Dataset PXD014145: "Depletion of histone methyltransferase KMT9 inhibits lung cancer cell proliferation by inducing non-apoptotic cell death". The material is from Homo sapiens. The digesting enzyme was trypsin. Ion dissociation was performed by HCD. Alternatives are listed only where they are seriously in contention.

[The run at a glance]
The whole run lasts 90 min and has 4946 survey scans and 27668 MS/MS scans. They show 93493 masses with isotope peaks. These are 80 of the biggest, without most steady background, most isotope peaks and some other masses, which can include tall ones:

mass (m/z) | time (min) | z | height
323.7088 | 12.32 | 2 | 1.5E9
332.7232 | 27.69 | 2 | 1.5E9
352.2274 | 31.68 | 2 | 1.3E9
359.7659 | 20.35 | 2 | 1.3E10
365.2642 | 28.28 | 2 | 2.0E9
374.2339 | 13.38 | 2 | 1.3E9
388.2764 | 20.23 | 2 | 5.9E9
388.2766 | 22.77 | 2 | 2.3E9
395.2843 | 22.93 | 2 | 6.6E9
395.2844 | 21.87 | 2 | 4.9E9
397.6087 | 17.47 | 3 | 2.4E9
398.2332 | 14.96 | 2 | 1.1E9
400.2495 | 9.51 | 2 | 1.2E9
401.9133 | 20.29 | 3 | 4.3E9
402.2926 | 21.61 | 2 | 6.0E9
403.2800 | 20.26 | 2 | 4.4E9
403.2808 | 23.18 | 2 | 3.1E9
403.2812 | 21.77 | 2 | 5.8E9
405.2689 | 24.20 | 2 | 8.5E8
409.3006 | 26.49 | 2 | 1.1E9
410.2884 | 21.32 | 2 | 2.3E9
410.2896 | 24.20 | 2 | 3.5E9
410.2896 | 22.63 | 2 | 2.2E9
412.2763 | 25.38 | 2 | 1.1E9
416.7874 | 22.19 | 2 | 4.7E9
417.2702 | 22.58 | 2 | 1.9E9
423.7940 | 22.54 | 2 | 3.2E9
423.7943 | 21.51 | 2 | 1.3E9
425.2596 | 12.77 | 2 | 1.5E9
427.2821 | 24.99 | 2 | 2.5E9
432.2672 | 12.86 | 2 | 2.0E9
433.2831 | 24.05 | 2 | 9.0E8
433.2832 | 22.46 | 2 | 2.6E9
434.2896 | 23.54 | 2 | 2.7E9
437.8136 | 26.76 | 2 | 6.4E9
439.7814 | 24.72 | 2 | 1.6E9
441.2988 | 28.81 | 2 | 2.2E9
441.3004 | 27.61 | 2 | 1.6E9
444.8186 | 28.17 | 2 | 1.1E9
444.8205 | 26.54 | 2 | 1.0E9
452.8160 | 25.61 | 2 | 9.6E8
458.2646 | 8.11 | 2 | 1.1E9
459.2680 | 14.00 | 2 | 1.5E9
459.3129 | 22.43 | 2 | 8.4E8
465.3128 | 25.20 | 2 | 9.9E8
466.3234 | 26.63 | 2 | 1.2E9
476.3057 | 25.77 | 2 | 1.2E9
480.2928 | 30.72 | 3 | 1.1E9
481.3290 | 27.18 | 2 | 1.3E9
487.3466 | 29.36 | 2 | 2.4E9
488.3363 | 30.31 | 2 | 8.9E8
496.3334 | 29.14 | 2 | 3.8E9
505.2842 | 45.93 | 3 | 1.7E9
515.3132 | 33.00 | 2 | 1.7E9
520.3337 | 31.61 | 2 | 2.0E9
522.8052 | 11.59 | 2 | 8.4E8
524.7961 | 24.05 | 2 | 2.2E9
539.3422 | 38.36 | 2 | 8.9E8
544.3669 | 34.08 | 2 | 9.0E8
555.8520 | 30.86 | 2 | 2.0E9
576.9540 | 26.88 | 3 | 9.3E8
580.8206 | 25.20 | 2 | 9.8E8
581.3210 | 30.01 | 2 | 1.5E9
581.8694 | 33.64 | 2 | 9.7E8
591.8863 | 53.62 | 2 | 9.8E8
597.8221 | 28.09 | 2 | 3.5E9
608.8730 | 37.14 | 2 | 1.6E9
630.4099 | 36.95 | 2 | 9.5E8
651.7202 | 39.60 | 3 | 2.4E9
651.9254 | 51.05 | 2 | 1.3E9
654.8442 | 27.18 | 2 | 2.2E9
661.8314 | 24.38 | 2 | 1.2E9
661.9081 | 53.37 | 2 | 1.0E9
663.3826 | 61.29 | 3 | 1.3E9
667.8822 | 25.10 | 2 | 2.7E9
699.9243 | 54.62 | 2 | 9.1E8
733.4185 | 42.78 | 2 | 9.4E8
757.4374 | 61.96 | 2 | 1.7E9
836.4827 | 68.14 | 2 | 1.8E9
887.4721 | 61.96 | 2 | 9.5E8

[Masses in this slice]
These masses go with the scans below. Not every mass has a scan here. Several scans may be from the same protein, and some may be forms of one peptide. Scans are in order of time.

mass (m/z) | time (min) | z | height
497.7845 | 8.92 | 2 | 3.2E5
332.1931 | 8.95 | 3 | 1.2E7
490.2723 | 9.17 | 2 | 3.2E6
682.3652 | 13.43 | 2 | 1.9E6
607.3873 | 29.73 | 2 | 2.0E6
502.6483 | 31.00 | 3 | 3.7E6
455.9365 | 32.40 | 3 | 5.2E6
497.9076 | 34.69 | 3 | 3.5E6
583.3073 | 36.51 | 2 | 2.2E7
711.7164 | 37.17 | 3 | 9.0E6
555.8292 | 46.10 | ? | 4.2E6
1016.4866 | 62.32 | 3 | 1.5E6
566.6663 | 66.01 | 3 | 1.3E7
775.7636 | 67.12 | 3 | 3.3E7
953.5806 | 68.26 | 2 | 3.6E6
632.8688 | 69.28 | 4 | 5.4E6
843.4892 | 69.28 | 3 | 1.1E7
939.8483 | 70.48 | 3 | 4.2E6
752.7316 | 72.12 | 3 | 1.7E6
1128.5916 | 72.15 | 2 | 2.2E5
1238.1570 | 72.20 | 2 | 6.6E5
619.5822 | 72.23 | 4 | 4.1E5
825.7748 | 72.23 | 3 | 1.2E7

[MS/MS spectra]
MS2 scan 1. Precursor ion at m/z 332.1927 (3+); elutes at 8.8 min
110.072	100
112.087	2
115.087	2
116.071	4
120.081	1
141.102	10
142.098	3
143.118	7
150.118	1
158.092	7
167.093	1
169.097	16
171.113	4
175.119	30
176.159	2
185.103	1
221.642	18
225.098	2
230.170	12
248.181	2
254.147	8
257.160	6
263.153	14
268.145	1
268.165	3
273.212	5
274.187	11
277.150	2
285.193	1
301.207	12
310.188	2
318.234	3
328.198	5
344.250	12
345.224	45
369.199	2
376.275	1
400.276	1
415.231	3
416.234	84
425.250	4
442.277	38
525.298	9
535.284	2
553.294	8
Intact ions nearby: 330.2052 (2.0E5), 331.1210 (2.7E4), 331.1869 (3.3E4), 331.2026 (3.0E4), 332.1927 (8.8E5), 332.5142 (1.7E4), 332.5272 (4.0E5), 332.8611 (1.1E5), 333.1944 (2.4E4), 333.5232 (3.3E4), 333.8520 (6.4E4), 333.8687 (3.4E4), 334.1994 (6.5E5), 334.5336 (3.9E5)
Potential peptides: {"(tmt)-ADHPAVR": "very strong"}
Protein: CGG triplet repeat-binding protein 1 (CGGBP1, Q9UFW8)
Marked peaks:
- 110.07: immonium H
- 112.09: immonium R-NH3
- 141.10: internal-PA-CO
- 143.12: internal-AV-CO
- 158.09: y1-NH3
- 169.10: internal-PA
- 171.11: internal-AV
- 175.12: y1
- 221.64: y4^2+
- 230.17: whole tag
- 257.16: y2-NH3
- 268.15: b3-H2O^2+
- 268.17: internal-PAV
- 273.21: a1
- 274.19: y2
- 277.15: b3^2+
- 301.21: b1
- 328.20: y3-NH3
- 345.22: y3
- 416.23: b2
- 425.25: y4-NH3
- 442.28: y4
- 525.30: a3
- 535.28: b3-H2O
- 553.29: b3

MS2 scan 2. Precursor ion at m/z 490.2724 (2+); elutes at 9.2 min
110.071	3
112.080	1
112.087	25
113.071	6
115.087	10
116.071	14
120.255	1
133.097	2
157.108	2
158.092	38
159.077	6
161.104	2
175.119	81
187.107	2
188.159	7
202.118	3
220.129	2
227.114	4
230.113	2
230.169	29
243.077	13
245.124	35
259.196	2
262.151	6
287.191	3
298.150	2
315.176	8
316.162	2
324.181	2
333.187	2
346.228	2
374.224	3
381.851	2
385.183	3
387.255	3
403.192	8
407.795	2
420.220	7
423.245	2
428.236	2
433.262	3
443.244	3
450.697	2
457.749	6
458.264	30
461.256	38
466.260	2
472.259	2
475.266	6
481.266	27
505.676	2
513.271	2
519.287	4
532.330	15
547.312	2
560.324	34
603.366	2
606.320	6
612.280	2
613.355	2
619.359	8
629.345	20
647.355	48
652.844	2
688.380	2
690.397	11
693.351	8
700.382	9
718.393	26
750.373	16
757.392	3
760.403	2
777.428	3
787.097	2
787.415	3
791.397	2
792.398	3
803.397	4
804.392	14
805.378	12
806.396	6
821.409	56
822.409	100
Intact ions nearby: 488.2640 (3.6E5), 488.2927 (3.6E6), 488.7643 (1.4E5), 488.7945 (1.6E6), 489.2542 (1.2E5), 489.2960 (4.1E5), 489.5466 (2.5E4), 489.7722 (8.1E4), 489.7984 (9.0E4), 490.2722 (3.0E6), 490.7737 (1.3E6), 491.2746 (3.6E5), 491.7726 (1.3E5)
Potential peptides: {"(tmt)-GSSVSASR": "very strong"}
Protein: Dynamin-binding protein (DNMBP, Q6XZF7)
Marked peaks:
- 112.09: immonium R-NH3
- 157.11: y1-H2O
- 158.09: y1-NH3
- 159.08: internal-SA
- 175.12: y1
- 187.11: internal-SV
- 230.17: whole tag
- 245.12: y2-NH3
- 259.20: a1
- 262.15: y2
- 287.19: b1
- 315.18: y3-H2O
- 316.16: y3-NH3
- 333.19: y3
- 346.23: a2
- 374.22: b2
- 403.19: y4-NH3
- 420.22: y4
- 433.26: a3
- 443.24: b3-H2O
- 461.26: b3
- 481.27: precursor-H2O^2+
- 519.29: y5
- 532.33: a4
- 560.32: b4
- 606.32: y6
- 619.36: a5
- 629.35: b5-H2O
- 647.36: b5
- 690.40: a6
- 693.35: y7
- 700.38: b6-H2O
- 718.39: b6
- 787.42: b7-H2O

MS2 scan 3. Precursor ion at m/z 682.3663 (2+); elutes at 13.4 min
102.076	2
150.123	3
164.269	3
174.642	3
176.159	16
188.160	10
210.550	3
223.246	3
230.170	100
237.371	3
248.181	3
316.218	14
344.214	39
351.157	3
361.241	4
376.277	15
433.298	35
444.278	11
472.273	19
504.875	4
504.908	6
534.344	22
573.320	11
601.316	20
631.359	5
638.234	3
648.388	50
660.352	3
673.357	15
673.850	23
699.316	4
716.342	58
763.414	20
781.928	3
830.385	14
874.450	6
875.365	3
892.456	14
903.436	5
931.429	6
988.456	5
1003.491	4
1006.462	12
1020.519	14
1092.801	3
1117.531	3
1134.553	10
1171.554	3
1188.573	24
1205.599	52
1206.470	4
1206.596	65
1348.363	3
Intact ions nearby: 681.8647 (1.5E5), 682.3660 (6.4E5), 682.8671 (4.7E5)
Potential peptides: {"(tmt)-NQEDNTGK(tmt)": "very strong"}
Protein: DNA ligase 1 (LIG1, P18858)
Marked peaks:
- 230.17: whole tag
- 316.22: a1
- 344.21: b1
- 376.28: y1
- 433.30: y2
- 444.28: a2
- 472.27: b2
- 534.34: y3
- 573.32: a3
- 601.32: b3
- 631.36: y4-NH3
- 648.39: y4
- 673.36: precursor-H2O^2+
- 673.85: precursor-NH3^2+
- 699.32: b4-NH3
- 716.34: b4
- 763.41: y5
- 830.39: b5
- 874.45: y6-H2O
- 892.46: y6
- 903.44: a6
- 931.43: b6
- 988.46: b7
- 1003.49: y7-NH3
- 1020.52: y7

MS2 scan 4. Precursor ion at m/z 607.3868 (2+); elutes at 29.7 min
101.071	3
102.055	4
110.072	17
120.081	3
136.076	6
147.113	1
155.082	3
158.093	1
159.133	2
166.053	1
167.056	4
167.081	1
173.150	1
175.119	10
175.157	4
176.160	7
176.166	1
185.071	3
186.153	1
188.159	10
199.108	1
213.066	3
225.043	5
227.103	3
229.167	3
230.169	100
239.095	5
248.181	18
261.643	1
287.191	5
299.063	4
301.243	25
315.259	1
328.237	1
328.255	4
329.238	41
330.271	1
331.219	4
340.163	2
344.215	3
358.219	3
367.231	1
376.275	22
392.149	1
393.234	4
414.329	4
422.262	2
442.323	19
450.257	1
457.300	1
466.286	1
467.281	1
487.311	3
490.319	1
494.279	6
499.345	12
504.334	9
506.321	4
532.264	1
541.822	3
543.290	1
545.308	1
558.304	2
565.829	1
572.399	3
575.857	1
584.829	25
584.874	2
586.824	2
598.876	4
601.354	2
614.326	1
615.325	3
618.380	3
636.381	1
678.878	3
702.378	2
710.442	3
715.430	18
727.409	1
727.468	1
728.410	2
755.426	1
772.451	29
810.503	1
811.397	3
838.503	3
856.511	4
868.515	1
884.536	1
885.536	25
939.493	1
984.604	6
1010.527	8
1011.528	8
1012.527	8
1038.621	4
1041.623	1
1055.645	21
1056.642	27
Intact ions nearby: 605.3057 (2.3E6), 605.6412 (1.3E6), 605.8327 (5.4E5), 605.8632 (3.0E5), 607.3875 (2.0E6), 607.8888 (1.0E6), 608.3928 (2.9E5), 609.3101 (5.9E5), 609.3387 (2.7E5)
Potential peptides: {"(tmt)-VLGPNQK(tmt)": "very strong"}
Protein: Myotubularin-related protein 10 (MTMR10, Q9NXD2)
Marked peaks:
- 101.07: immonium Q
- 230.17: whole tag
- 301.24: a1
- 329.24: b1
- 340.16: internal-PNQ
- 358.22: y4^2+
- 376.28: y1
- 414.33: a2
- 442.32: b2
- 487.31: y2-NH3
- 499.35: b3
- 504.33: y2
- 598.88: precursor-NH3^2+
- 601.35: y3-NH3
- 618.38: y3
- 710.44: b5
- 715.43: y4
- 755.43: y5-NH3
- 772.45: y5
- 810.50: a6
- 838.50: b6
- 868.52: y6-NH3
- 885.54: y6

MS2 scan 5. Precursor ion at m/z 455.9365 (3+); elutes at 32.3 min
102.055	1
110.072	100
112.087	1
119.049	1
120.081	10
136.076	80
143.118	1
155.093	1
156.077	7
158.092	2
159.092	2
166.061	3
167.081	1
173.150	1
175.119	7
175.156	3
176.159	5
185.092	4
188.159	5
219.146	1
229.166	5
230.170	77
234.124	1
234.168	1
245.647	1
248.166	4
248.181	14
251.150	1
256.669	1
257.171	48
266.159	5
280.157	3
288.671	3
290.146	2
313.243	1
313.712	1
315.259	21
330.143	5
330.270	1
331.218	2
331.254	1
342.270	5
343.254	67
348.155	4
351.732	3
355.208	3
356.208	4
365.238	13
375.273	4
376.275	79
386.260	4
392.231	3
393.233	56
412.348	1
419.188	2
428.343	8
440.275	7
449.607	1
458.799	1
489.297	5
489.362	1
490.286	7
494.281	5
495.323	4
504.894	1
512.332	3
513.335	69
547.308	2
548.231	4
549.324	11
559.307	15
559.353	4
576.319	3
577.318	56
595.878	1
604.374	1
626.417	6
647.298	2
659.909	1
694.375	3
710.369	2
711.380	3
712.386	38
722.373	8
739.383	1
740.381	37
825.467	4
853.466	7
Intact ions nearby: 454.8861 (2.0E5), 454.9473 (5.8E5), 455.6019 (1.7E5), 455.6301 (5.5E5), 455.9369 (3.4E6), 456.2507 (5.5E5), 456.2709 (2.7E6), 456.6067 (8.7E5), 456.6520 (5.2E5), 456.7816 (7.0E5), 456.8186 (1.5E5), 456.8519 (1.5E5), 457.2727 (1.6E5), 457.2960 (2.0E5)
Potential peptides: {"(tmt)-YPSYIHK(tmt)": "very strong"}
Protein: Serine hydrolase BPHL (BPHL, Q86WA6)
Marked peaks:
- 110.07: immonium H
- 136.08: immonium Y
- 167.08: internal-PS-H2O
- 185.09: internal-PS
- 230.17: whole tag
- 251.15: internal-IH
- 257.17: y2^2+
- 313.71: y3^2+
- 330.14: internal-PSY-H2O
- 348.16: internal-PSY
- 365.24: a1
- 376.28: y1
- 393.23: b1
- 490.29: b2
- 495.32: y2-H2O
- 513.34: y2
- 549.32: a3
- 559.31: b3-H2O
- 577.32: b3
- 626.42: y3
- 712.39: a4
- 722.37: b4-H2O
- 740.38: b4
- 825.47: a5
- 853.47: b5

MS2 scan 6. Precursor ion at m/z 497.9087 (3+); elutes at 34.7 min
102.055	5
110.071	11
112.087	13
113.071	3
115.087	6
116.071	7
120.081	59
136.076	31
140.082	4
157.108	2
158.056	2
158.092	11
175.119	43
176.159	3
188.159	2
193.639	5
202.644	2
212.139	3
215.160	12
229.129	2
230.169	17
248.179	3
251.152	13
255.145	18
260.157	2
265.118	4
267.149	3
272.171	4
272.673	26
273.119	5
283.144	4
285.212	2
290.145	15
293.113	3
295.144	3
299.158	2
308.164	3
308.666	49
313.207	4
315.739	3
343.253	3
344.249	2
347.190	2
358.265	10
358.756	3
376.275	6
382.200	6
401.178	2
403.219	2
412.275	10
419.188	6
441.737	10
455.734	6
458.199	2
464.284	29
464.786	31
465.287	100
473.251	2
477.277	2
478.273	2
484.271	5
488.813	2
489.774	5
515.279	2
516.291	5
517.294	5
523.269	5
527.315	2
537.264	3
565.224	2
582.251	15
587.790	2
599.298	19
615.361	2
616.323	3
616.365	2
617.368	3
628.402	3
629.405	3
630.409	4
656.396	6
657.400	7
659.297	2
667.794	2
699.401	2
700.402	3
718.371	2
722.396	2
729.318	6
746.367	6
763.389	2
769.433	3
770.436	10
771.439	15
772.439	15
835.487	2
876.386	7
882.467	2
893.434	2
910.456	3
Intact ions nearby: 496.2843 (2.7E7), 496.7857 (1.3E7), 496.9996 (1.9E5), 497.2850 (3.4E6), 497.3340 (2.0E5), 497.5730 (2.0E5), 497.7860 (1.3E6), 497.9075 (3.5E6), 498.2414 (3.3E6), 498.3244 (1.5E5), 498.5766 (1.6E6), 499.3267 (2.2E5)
Potential peptides: {"(tmt)-RDDFFYEDR": "very strong"}
Protein: RNA-binding protein 7 (RBM7, Q9Y580)
Marked peaks:
- 102.06: immonium E
- 112.09: immonium R-NH3
- 120.08: immonium F
- 136.08: immonium Y
- 157.11: y1-H2O
- 158.09: y1-NH3
- 175.12: y1
- 193.64: b1^2+
- 230.17: whole tag
- 251.15: b2^2+
- 273.12: y2-NH3
- 290.15: y2
- 308.67: b3^2+
- 382.20: b4^2+
- 401.18: y3-H2O
- 419.19: y3
- 455.73: b5^2+
- 484.27: b2-NH3
- 537.26: b6^2+
- 565.22: y4-NH3
- 582.25: y4
- 599.30: b3-NH3
- 616.32: b3
- 659.30: b8^2+
- 729.32: y5
- 746.37: b4-NH3
- 763.39: b4
- 876.39: y6
- 882.47: a5
- 893.43: b5-NH3
- 910.46: b5

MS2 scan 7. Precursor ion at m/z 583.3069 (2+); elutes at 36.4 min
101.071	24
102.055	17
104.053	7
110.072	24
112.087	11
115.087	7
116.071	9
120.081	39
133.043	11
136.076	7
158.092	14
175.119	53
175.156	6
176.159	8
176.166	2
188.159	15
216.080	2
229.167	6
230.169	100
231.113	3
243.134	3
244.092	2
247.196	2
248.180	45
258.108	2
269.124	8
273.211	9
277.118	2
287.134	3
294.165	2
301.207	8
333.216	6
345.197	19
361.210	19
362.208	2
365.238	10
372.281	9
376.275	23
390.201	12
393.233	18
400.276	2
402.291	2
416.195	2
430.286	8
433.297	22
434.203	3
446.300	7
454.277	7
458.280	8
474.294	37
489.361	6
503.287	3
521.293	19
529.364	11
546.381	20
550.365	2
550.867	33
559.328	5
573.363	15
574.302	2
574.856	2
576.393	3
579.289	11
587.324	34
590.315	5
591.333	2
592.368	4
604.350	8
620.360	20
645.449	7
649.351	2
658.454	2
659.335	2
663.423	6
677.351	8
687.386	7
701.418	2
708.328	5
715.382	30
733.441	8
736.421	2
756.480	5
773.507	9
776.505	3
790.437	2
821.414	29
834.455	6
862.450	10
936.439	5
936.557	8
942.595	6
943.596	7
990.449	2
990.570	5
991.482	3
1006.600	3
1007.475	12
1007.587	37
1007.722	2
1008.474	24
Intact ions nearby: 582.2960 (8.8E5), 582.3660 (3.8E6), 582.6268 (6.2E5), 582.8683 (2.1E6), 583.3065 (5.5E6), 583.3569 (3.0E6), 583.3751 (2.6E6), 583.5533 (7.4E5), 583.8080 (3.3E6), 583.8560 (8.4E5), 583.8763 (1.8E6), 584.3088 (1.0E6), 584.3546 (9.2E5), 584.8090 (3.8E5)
Potential peptides: {"(tmt)-DLEQFER": "very strong"}
Protein: Dynamin-binding protein (DNMBP, Q6XZF7)
Marked peaks:
- 101.07: immonium Q
- 102.06: immonium E
- 112.09: immonium R-NH3
- 120.08: immonium F
- 158.09: y1-NH3
- 175.12: y1
- 230.17: whole tag
- 287.13: y2-NH3
- 345.20: b1
- 430.29: a2
- 434.20: y3-NH3
- 458.28: b2
- 559.33: a3
- 574.30: precursor-H2O^2+
- 579.29: y4
- 587.32: b3
- 687.39: a4
- 708.33: y5
- 715.38: b4
- 821.41: y6
- 834.46: a5
- 862.45: b5

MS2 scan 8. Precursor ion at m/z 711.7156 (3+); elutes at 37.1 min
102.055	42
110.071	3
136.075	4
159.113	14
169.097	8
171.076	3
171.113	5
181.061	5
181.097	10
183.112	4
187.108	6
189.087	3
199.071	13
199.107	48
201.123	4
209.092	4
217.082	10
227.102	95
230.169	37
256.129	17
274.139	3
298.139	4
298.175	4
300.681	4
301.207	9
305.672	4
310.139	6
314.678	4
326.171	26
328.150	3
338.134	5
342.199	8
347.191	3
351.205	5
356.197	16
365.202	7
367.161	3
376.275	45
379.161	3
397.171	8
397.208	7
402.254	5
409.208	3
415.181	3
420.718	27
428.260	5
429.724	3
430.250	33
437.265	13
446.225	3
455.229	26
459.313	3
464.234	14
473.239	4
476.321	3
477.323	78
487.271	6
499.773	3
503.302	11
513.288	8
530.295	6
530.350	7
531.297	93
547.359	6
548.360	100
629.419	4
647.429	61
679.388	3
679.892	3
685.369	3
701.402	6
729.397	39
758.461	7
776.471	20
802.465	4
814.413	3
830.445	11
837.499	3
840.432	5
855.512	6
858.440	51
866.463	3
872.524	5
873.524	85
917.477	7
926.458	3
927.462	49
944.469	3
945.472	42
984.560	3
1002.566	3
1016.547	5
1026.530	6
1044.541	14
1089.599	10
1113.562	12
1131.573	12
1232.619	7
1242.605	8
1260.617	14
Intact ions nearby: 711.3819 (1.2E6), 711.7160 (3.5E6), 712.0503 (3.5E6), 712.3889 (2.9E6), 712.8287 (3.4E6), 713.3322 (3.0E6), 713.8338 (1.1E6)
Potential peptides: {"(tmt)-AETPTESVSEPEVATK(tmt)": "very strong"}
Protein: DNA ligase 1 (LIG1, P18858)
Marked peaks:
- 102.06: immonium E
- 159.11: internal-SV-CO
- 169.10: internal-SV-H2O
- 171.11: internal-VA
- 181.10: internal-TP-H2O
- 187.11: internal-SV
- 189.09: internal-ES-CO
- 199.07: internal-ES-H2O
- 199.11: internal-TP
- 209.09: internal-EP-H2O
- 217.08: internal-ES
- 227.10: internal-EP
- 230.17: whole tag
- 256.13: internal-SVS-H2O
- 274.14: internal-SVS
- 301.21: b1
- 310.14: internal-ETP-H2O
- 326.17: internal-PEV
- 328.15: internal-ETP
- 376.28: y1
- 397.21: internal-PEVA
- 402.25: a2
- 415.18: internal-PTES
- 428.26: y6-H2O^2+
- 430.25: b2
- 437.27: y6^2+
- 459.31: y2-H2O
- 477.32: y2
- 503.30: a3
- 513.29: b3-H2O
- 530.35: y3-H2O
- 531.30: b3
- 548.36: y3
- 629.42: y4-H2O
- 647.43: y4
- 701.40: a5
- 729.40: b5
- 758.46: y5-H2O
- 776.47: y5
- 830.45: a6
- 840.43: b6-H2O
- 855.51: y6-H2O
- 858.44: b6
- 873.52: y6
- 917.48: a7
- 927.46: b7-H2O
- 945.47: b7
- 984.56: y7-H2O
- 1002.57: y7
- 1016.55: a8
- 1026.53: b8-H2O
- 1044.54: b8
- 1089.60: y8
- 1113.56: b9-H2O
- 1131.57: b9
- 1232.62: a10
- 1242.61: b10-H2O
- 1260.62: b10

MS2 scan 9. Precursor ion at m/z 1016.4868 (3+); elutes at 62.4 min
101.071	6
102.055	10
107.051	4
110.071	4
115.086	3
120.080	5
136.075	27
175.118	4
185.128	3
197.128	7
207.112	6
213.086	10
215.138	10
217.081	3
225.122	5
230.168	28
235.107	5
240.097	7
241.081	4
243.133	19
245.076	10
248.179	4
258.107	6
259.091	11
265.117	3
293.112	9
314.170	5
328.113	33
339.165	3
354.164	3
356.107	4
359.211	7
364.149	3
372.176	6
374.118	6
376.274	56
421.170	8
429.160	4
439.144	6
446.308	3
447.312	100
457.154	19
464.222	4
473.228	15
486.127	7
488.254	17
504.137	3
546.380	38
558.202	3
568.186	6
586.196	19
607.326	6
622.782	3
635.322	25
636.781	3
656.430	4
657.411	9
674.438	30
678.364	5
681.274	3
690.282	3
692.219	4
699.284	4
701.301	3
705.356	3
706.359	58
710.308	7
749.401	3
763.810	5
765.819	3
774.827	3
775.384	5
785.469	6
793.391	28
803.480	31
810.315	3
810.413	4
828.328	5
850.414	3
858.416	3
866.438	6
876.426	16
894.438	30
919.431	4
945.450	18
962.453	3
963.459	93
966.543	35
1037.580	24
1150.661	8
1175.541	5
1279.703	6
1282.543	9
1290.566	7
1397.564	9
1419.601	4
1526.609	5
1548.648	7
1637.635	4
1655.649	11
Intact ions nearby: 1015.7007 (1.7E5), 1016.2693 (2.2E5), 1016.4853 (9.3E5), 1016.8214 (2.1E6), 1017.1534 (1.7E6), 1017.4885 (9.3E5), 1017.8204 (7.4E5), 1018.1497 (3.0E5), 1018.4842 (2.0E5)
Potential peptides: {"(tmt)-EEFASTC(cam)P(ox)DDEEIELAYEQVAK(tmt)": "moderate"}
Protein: Chloride intracellular channel protein 1 (CLIC1, O00299), if the peptide is right
Marked peaks:
- 101.07: immonium Q
- 102.06: immonium E
- 120.08: immonium F
- 136.08: immonium Y
- 185.13: internal-LA
- 207.11: internal-AY-CO
- 215.14: internal-EI-CO
- 217.08: internal-DE-CO
- 225.12: internal-EI-H2O
- 230.17: whole tag
- 235.11: internal-AY
- 240.10: internal-EQ-H2O
- 241.08: internal-EE-H2O
- 243.13: internal-EI
- 245.08: internal-DE
- 258.11: internal-EQ
- 259.09: internal-EE
- 265.12: internal-YE-CO
- 293.11: internal-YE
- 314.17: internal-ELA
- 354.16: internal-EEI-H2O
- 356.11: internal-DEE-H2O
- 359.21: b1
- 364.15: internal-AYE
- 372.18: internal-EEI
- 374.12: internal-DEE
- 376.27: y1
- 421.17: internal-YEQ
- 447.31: y2
- 488.25: b2
- 504.14: internal-C(cam)P(ox)DD
- 546.38: y3
- 607.33: a3
- 635.32: b3
- 656.43: y4-H2O
- 657.41: y4-NH3
- 674.44: y4
- 678.36: a4
- 706.36: b4
- 775.38: b5-H2O
- 785.47: y5-H2O
- 793.39: b5
- 803.48: y5
- 866.44: a6
- 876.43: b6-H2O
- 894.44: b6
- 966.54: y6
- 1037.58: y7
- 1150.66: y8
- 1279.70: y9
- 1282.54: b9
- 1397.56: b10
- 1526.61: b11
- 1637.64: b12-H2O
- 1655.65: b12

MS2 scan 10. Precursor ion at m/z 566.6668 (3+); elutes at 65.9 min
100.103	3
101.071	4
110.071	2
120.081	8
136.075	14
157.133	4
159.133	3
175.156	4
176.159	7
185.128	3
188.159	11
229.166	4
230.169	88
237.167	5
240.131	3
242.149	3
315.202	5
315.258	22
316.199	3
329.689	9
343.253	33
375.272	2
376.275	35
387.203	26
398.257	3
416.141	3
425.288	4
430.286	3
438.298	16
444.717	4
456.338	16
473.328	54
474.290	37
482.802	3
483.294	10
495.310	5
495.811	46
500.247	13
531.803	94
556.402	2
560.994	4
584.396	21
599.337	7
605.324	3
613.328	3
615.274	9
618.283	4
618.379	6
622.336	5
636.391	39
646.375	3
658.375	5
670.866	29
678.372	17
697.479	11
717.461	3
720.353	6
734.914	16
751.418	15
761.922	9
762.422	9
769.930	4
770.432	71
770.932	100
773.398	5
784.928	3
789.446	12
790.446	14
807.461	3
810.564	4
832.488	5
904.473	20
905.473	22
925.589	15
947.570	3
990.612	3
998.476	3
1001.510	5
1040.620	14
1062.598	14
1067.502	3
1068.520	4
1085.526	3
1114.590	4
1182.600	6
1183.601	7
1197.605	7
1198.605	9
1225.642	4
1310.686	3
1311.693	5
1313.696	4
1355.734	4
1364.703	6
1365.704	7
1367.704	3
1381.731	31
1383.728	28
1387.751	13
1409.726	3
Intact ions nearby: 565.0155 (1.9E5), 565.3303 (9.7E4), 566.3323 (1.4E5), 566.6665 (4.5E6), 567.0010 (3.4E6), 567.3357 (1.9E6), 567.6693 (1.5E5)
Potential peptides: {"(tmt)-IIQLLDDYPK(tmt), carrying a sodium ion in place of a proton (+21.982 Da) at an undetermined site": "strong"}
Protein: Putative ribosomal protein uL10-like (RPLP0P6, Q8NHW5) (or a close relative)
Marked peaks:
- 101.07: immonium Q
- 136.08: immonium Y
- 230.17: whole tag
- 237.17: y2^2+
- 315.26: a1
- 343.25: b1
- 376.28: y1
- 387.20: y4^2+
- 444.72: y5^2+
- 456.34: b2
- 473.33: y2
- 556.40: a3
- 560.99: precursor-NH3^3+
- 584.40: b3
- 618.38: y3-H2O
- 636.39: y3
- 678.37: y9^2+
- 697.48: b4
- 773.40: y4
- 810.56: b5
- 925.59: b6
- 1001.51: y6
- 1062.60: b7
- 1114.59: y7
- 1355.73: y9

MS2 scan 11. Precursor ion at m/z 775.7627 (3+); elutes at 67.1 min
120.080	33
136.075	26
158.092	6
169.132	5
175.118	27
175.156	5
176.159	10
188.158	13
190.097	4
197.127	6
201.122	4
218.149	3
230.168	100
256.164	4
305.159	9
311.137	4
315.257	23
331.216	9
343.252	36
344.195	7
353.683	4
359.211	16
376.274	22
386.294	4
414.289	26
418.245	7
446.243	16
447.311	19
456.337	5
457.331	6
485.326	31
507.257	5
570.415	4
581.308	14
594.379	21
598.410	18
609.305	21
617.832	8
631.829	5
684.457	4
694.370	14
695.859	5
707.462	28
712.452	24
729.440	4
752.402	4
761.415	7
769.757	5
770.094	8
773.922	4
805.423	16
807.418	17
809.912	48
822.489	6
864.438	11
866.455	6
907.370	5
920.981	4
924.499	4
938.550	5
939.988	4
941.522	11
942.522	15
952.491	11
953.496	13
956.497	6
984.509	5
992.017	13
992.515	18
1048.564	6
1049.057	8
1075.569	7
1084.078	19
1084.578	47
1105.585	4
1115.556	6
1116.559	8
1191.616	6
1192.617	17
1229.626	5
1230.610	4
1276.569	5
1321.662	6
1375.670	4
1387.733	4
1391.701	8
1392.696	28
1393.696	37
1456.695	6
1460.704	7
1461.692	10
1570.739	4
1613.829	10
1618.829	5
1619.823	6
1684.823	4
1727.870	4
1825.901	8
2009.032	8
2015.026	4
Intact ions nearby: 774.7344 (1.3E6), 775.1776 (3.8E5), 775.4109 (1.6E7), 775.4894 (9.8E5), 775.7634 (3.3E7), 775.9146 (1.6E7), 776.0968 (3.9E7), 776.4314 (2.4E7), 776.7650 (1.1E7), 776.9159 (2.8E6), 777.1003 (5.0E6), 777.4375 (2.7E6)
Potential peptides: none found

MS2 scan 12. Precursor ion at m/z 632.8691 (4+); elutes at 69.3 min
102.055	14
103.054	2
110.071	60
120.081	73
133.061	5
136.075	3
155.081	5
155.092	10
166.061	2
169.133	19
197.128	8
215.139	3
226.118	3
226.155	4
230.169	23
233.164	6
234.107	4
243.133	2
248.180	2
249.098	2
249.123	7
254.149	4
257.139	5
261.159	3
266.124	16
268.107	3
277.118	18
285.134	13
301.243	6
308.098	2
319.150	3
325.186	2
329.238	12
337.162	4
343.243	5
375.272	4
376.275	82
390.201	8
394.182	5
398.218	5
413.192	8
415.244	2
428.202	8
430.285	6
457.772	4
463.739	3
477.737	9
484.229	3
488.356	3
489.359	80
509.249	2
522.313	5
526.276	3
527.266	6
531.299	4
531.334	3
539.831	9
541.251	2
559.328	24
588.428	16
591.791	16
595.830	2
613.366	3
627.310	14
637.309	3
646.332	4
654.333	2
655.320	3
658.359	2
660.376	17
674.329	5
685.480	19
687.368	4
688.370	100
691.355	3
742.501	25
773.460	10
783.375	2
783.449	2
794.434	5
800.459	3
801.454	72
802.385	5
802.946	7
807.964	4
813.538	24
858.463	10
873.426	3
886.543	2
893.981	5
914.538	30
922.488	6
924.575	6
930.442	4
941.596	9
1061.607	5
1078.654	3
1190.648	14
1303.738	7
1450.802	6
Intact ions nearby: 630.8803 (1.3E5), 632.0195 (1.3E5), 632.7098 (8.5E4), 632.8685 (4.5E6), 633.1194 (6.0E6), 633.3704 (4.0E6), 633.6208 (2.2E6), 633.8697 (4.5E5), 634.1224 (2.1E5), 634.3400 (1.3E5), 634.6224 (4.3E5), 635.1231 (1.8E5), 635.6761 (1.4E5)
Potential peptides: {"(tmt)-VTEELLFELFHQAGPVIK(tmt)": "very strong"}
Protein: RNA-binding protein 7 (RBM7, Q9Y580)
Marked peaks:
- 102.06: immonium E
- 110.07: immonium H
- 120.08: immonium F
- 155.08: internal-GP
- 169.13: internal-PV-CO
- 197.13: internal-PV
- 215.14: internal-EL-CO
- 226.12: internal-AGP
- 230.17: whole tag
- 233.16: internal-LF-CO
- 243.13: internal-EL
- 249.12: internal-FE-CO
- 254.15: internal-GPV
- 257.14: internal-FH-CO
- 261.16: internal-LF
- 266.12: internal-HQ
- 277.12: internal-FE
- 285.13: internal-FH
- 301.24: a1
- 325.19: internal-AGPV
- 329.24: b1
- 337.16: internal-HQA
- 343.24: y4^2+
- 376.28: y1
- 390.20: internal-LFE
- 394.18: internal-HQAG
- 398.22: internal-LFH
- 413.19: internal-FHQ
- 430.29: b2
- 484.23: internal-FHQA
- 489.36: y2
- 526.28: internal-LFHQ
- 531.33: a3
- 539.83: y8^2+
- 559.33: b3
- 588.43: y3
- 613.37: y9^2+
- 660.38: a4
- 685.48: y4
- 688.37: b4
- 742.50: y5
- 773.46: a5
- 783.45: b5-H2O
- 794.43: b11^2+
- 801.45: b5
- 807.96: y12^2+
- 813.54: y6
- 858.46: b12^2+
- 886.54: a6
- 893.98: b13^2+
- 914.54: b6
- 922.49: b14^2+
- 924.58: y7-NH3
- 941.60: y7
- 1061.61: b7
- 1078.65: y8
- 1190.65: b8
- 1303.74: b9
- 1450.80: b10

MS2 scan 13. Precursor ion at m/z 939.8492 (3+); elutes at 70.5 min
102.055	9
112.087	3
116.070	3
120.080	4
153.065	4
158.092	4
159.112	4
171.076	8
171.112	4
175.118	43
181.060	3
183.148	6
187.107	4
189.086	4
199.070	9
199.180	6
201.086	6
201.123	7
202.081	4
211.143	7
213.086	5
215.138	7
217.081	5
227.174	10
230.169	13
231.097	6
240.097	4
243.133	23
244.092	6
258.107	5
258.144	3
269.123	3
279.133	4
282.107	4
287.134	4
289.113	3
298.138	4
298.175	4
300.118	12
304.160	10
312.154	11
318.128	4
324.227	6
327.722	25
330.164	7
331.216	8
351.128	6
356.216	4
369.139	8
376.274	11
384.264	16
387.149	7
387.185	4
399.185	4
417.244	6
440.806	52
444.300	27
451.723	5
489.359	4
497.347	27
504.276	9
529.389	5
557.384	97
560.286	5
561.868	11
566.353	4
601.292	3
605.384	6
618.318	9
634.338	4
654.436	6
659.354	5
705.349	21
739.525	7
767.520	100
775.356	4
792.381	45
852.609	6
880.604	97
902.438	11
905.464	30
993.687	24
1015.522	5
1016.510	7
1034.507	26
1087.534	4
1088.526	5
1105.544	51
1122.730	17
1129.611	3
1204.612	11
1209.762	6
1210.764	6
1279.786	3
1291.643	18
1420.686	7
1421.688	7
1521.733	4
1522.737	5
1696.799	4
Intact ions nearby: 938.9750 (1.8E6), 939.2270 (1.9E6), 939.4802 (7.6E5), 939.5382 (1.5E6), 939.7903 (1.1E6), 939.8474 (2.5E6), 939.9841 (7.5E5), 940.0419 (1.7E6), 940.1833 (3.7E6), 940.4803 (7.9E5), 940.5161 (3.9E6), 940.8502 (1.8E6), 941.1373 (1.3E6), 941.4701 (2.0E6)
Potential peptides: {"(tmt)-TLLPLLLESSTESVAEISSNSLER": "very strong"}
Protein: E3 ubiquitin-protein ligase UBR4 (UBR4, Q5T4S7)
Marked peaks:
- 102.06: immonium E
- 112.09: immonium R-NH3
- 158.09: y1-NH3
- 159.11: internal-SV-CO
- 171.08: internal-ST-H2O
- 171.11: internal-VA
- 175.12: y1
- 183.15: internal-LP-CO
- 187.11: internal-SV
- 189.09: internal-ST
- 199.07: internal-ES-H2O
- 199.18: internal-LL-CO
- 201.09: internal-AE
- 201.12: internal-IS
- 202.08: internal-SN
- 211.14: internal-LP
- 213.09: internal-TE-H2O
- 215.14: internal-LE-CO
- 217.08: internal-ES
- 227.17: internal-LL
- 230.17: whole tag
- 231.10: internal-TE
- 243.13: internal-LE
- 258.14: internal-SVA
- 287.13: y2-NH3
- 289.11: internal-SSN
- 300.12: internal-STE-H2O
- 304.16: y2
- 312.15: internal-LES-H2O
- 318.13: internal-STE
- 324.23: internal-LLP
- 330.16: internal-LES
- 331.22: b1
- 356.22: internal-LLE
- 387.19: internal-ESVA
- 417.24: y3
- 444.30: b2
- 504.28: y4
- 529.39: a3
- 557.38: b3
- 566.35: internal-PLLLE
- 601.29: y5-NH3
- 618.32: y5
- 654.44: b4
- 705.35: y6
- 739.53: a5
- 767.52: b5
- 775.36: y7-NH3
- 792.38: y7
- 852.61: a6
- 880.60: b6
- 905.46: y8
- 993.69: b7
- 1034.51: y9
- 1087.53: y10-H2O
- 1088.53: y10-NH3
- 1105.54: y10
- 1122.73: b8
- 1204.61: y11
- 1209.76: b9
- 1210.76: b9 isotope
- 1291.64: y12
- 1420.69: y13
- 1421.69: y13 isotope
- 1521.73: y14
- 1522.74: y14 isotope

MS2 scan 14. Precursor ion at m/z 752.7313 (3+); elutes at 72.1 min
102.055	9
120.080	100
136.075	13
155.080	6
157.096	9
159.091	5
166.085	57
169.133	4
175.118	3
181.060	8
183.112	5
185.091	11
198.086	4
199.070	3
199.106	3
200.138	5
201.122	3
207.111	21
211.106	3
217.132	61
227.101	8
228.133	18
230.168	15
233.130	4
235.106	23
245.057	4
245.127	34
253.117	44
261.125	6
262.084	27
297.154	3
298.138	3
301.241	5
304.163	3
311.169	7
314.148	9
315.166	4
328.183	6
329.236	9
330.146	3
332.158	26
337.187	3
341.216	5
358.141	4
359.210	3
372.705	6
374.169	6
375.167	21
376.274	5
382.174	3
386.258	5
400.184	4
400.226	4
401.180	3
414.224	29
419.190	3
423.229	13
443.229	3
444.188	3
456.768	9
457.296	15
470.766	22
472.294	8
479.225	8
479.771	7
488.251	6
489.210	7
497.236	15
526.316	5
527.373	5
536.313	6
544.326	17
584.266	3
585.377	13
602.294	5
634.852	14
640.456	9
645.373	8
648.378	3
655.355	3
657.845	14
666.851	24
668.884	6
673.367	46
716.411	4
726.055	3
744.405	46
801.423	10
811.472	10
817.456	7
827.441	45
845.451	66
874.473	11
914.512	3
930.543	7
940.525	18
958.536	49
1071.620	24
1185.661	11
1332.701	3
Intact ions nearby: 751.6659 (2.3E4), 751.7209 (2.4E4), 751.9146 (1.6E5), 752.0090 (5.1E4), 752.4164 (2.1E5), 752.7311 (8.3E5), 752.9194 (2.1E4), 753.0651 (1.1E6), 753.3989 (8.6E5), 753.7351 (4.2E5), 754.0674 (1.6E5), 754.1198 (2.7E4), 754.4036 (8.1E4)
Potential peptides: {"(tmt)-VGASEATLLNM(ox)LNISPFSF": "very strong"}
Protein: Putative ribosomal protein uL10-like (RPLP0P6, Q8NHW5) (or a close relative)
Marked peaks:
- 102.06: immonium E
- 120.08: immonium F
- 157.10: internal-SP-CO
- 166.09: y1
- 183.11: internal-IS-H2O
- 185.09: internal-SP
- 200.14: internal-LN-CO
- 201.12: internal-IS
- 217.13: internal-PF-CO
- 228.13: internal-LN
- 230.17: whole tag
- 233.13: internal-M(ox)L-CO
- 235.11: y2-H2O
- 245.13: internal-PF
- 253.12: y2
- 261.13: internal-M(ox)L
- 262.08: internal-NM(ox)
- 297.15: internal-NIS-H2O
- 301.24: a1
- 314.15: internal-SPF-H2O
- 315.17: internal-NIS
- 329.24: b1
- 332.16: internal-SPF
- 341.22: internal-LLN
- 375.17: internal-LNM(ox)
- 382.17: y3-H2O
- 386.26: b2
- 400.18: y3
- 419.19: internal-SPFS
- 457.30: b3
- 479.23: y4-H2O
- 488.25: internal-LLNM(ox)
- 489.21: internal-NM(ox)LN
- 497.24: y4
- 526.32: b4-H2O
- 544.33: b4
- 584.27: y5
- 645.37: a5
- 655.36: b5-H2O
- 673.37: b5
- 716.41: a6
- 744.41: b6
- 817.46: a7
- 827.44: b7-H2O
- 845.45: b7
- 930.54: a8
- 940.53: b8-H2O
- 958.54: b8
- 1071.62: b9
- 1185.66: b10
- 1332.70: b11

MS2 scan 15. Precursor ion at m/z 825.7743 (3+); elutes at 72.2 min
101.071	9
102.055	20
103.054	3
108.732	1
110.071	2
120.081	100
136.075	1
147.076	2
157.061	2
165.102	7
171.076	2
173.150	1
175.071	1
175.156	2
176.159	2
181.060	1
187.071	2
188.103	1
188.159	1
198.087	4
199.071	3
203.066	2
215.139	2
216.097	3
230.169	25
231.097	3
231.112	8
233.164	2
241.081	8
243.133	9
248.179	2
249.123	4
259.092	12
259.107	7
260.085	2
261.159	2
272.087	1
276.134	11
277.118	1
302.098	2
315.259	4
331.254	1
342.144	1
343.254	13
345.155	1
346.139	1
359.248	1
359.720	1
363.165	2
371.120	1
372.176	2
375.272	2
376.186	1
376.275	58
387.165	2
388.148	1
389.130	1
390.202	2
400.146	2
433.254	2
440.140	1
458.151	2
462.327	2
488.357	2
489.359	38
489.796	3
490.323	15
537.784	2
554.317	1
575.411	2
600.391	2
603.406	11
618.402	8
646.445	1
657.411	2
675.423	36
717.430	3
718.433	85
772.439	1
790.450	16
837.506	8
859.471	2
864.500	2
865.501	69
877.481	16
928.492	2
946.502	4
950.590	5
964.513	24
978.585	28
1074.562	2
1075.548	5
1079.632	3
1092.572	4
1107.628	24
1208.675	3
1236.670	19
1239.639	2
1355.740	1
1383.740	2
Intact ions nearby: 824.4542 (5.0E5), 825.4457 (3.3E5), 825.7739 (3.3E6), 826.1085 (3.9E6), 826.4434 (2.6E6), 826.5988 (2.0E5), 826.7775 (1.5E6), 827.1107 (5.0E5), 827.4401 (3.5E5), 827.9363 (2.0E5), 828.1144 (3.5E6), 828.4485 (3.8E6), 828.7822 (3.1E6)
Potential peptides: {"(tmt)-LFLDFLEEFQSSDGEIK(tmt)": "very strong"}
Protein: DNA replication licensing factor MCM6 (MCM6, Q14566)
Marked peaks:
- 101.07: immonium Q
- 102.06: immonium E
- 120.08: immonium F
- 147.08: internal-SS-CO
- 157.06: internal-SS-H2O
- 175.07: internal-SS
- 187.07: internal-GE
- 188.10: internal-QS-CO
- 198.09: internal-QS-H2O
- 203.07: internal-SD
- 215.14: internal-LE-CO
- 216.10: internal-QS
- 230.17: whole tag
- 231.10: internal-EE-CO
- 233.16: internal-FL-CO
- 241.08: internal-EE-H2O
- 243.13: internal-LE
- 249.12: internal-EF-CO
- 259.09: internal-EE
- 259.11: internal-EF-H2O
- 260.09: internal-SDG
- 261.16: internal-FL
- 276.13: internal-FQ
- 277.12: internal-EF
- 302.10: internal-DGE
- 315.26: a1
- 343.25: b1
- 345.16: internal-FQS-H2O
- 359.25: y1-NH3
- 363.17: internal-FQS
- 372.18: internal-LEE
- 376.19: internal-FLD
- 376.28: y1
- 389.13: internal-SDGE
- 390.20: internal-FLE
- 462.33: a2
- 489.36: y2
- 490.32: b2
- 537.78: y8-H2O^2+
- 575.41: a3
- 600.39: y3-H2O
- 603.41: b3
- 618.40: y3
- 657.41: y4-H2O
- 675.42: y4
- 718.43: b4
- 772.44: y5-H2O
- 790.45: y5
- 837.51: a5
- 859.47: y6-H2O
- 865.50: b5
- 877.48: y6
- 946.50: y7-H2O
- 950.59: a6
- 964.51: y7
- 978.59: b6
- 1074.56: y8-H2O
- 1075.55: y8-NH3
- 1079.63: a7
- 1092.57: y8
- 1107.63: b7
- 1208.68: a8
- 1236.67: b8
- 1239.64: y9
- 1355.74: a9
- 1383.74: b9

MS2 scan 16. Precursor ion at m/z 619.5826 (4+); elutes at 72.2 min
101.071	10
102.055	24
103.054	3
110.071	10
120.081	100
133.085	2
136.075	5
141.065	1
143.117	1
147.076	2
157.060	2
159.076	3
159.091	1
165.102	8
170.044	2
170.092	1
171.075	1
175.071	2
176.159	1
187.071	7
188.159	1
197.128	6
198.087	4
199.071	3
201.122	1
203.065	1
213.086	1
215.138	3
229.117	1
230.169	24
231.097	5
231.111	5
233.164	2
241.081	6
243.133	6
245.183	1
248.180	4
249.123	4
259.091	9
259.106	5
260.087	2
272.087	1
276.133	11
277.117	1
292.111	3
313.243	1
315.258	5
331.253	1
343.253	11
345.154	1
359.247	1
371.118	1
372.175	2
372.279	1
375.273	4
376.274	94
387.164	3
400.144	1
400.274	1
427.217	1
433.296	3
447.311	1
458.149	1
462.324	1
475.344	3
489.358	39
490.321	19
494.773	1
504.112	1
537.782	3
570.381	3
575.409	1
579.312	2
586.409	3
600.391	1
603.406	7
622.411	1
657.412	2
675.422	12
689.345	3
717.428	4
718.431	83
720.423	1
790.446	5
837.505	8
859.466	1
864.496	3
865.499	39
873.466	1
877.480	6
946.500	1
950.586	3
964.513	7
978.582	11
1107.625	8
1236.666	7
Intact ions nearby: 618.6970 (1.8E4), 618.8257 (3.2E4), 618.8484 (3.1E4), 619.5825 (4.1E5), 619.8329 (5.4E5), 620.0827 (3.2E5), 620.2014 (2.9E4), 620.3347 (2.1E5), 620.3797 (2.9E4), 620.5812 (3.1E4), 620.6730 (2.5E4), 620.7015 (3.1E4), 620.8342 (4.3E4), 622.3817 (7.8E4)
The same neutral mass as scan 15, in a different charge state and at about the same time. Recurring here: that scan's b7, b8, y1, y2, y4, y5, y6 and y7.
Potential peptides: {"(tmt)-LFLDFLEEFQSSDGEIK(tmt)": "very strong"}
Protein: DNA replication licensing factor MCM6 (MCM6, Q14566)
Marked peaks:
- 101.07: immonium Q
- 102.06: immonium E
- 120.08: immonium F
- 147.08: internal-SS-CO
- 157.06: internal-SS-H2O
- 159.08: internal-GE-CO
- 175.07: internal-SS
- 187.07: internal-GE
- 201.12: internal-LD-CO
- 203.07: internal-SD
- 215.14: internal-LE-CO
- 229.12: internal-LD
- 230.17: whole tag
- 231.10: internal-EE-CO
- 241.08: internal-EE-H2O
- 243.13: internal-LE
- 245.18: y2^2+
- 249.12: internal-EF-CO
- 259.09: internal-EE
- 259.11: internal-EF-H2O
- 260.09: internal-SDG
- 276.13: internal-FQ
- 277.12: internal-EF
- 315.26: a1
- 343.25: b1
- 359.25: y1-NH3
- 372.18: internal-LEE
- 376.27: y1
- 462.32: a2
- 489.36: y2
- 490.32: b2
- 537.78: y8-H2O^2+
- 575.41: a3
- 600.39: y3-H2O
- 603.41: b3
- 657.41: y4-H2O
- 675.42: y4
- 718.43: b4
- 790.45: y5
- 837.51: a5
- 859.47: y6-H2O
- 865.50: b5
- 877.48: y6
- 946.50: y7-H2O
- 950.59: a6
- 964.51: y7
- 978.58: b6
- 1107.63: b7
- 1236.67: b8

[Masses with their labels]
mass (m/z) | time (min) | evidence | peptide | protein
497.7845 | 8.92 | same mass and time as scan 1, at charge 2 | (tmt)-ADHPAVR | CGGBP1
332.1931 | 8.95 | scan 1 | (tmt)-ADHPAVR | CGGBP1
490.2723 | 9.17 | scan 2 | (tmt)-GSSVSASR | DNMBP
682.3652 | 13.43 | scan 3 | (tmt)-NQEDNTGK(tmt) | LIG1
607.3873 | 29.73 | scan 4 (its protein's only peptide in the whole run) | (tmt)-VLGPNQK(tmt) | MTMR10 (rests on one peptide)
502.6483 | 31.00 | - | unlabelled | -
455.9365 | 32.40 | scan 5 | (tmt)-YPSYIHK(tmt) | BPHL
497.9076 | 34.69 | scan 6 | (tmt)-RDDFFYEDR | RBM7
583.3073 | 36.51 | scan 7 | (tmt)-DLEQFER | DNMBP
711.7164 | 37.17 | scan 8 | (tmt)-AETPTESVSEPEVATK(tmt) | LIG1
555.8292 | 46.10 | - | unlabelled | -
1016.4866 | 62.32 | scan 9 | (tmt)-EEFASTC(cam)P(ox)DDEEIELAYEQVAK(tmt) (uncertain) | CLIC1, if the peptide is right
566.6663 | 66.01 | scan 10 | (tmt)-IIQLLDDYPK(tmt) and a sodium ion in place of a proton (+21.982 Da), position not fixed by the fragments | RPLP0P6 (or a close relative)
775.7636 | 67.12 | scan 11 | unlabelled | -
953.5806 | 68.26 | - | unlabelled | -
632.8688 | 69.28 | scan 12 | (tmt)-VTEELLFELFHQAGPVIK(tmt) | RBM7
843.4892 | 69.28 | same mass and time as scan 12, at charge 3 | (tmt)-VTEELLFELFHQAGPVIK(tmt) | RBM7
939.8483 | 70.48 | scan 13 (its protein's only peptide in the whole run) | (tmt)-TLLPLLLESSTESVAEISSNSLER | UBR4 (rests on one peptide)
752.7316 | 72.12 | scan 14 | (tmt)-VGASEATLLNM(ox)LNISPFSF | RPLP0P6 (or a close relative)
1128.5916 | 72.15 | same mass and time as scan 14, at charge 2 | (tmt)-VGASEATLLNM(ox)LNISPFSF | RPLP0P6 (or a close relative)
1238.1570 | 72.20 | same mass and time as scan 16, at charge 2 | (tmt)-LFLDFLEEFQSSDGEIK(tmt) | MCM6
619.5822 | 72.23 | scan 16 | (tmt)-LFLDFLEEFQSSDGEIK(tmt) | MCM6
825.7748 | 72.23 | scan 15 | (tmt)-LFLDFLEEFQSSDGEIK(tmt) | MCM6

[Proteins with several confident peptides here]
- Scans 2 and 7: 2 peptides of Dynamin-binding protein (DNMBP, Q6XZF7). These scans cover residues 481-488 and 1076-1082 of its 1577 residues.
- Scans 3 and 8: 2 peptides of DNA ligase 1 (LIG1, P18858). These scans cover residues 193-208 and 590-597 of its 919 residues.
- Scans 6 and 12: 2 peptides of RNA-binding protein 7 (RBM7, Q9Y580). These scans cover residues 21-38 and 232-240 of its 266 residues.
- Scans 10 and 14: 2 peptides of Putative ribosomal protein uL10-like (RPLP0P6, Q8NHW5). These scans cover residues 17-26 and 167-185 of its 317 residues. Each could also come from a close relative.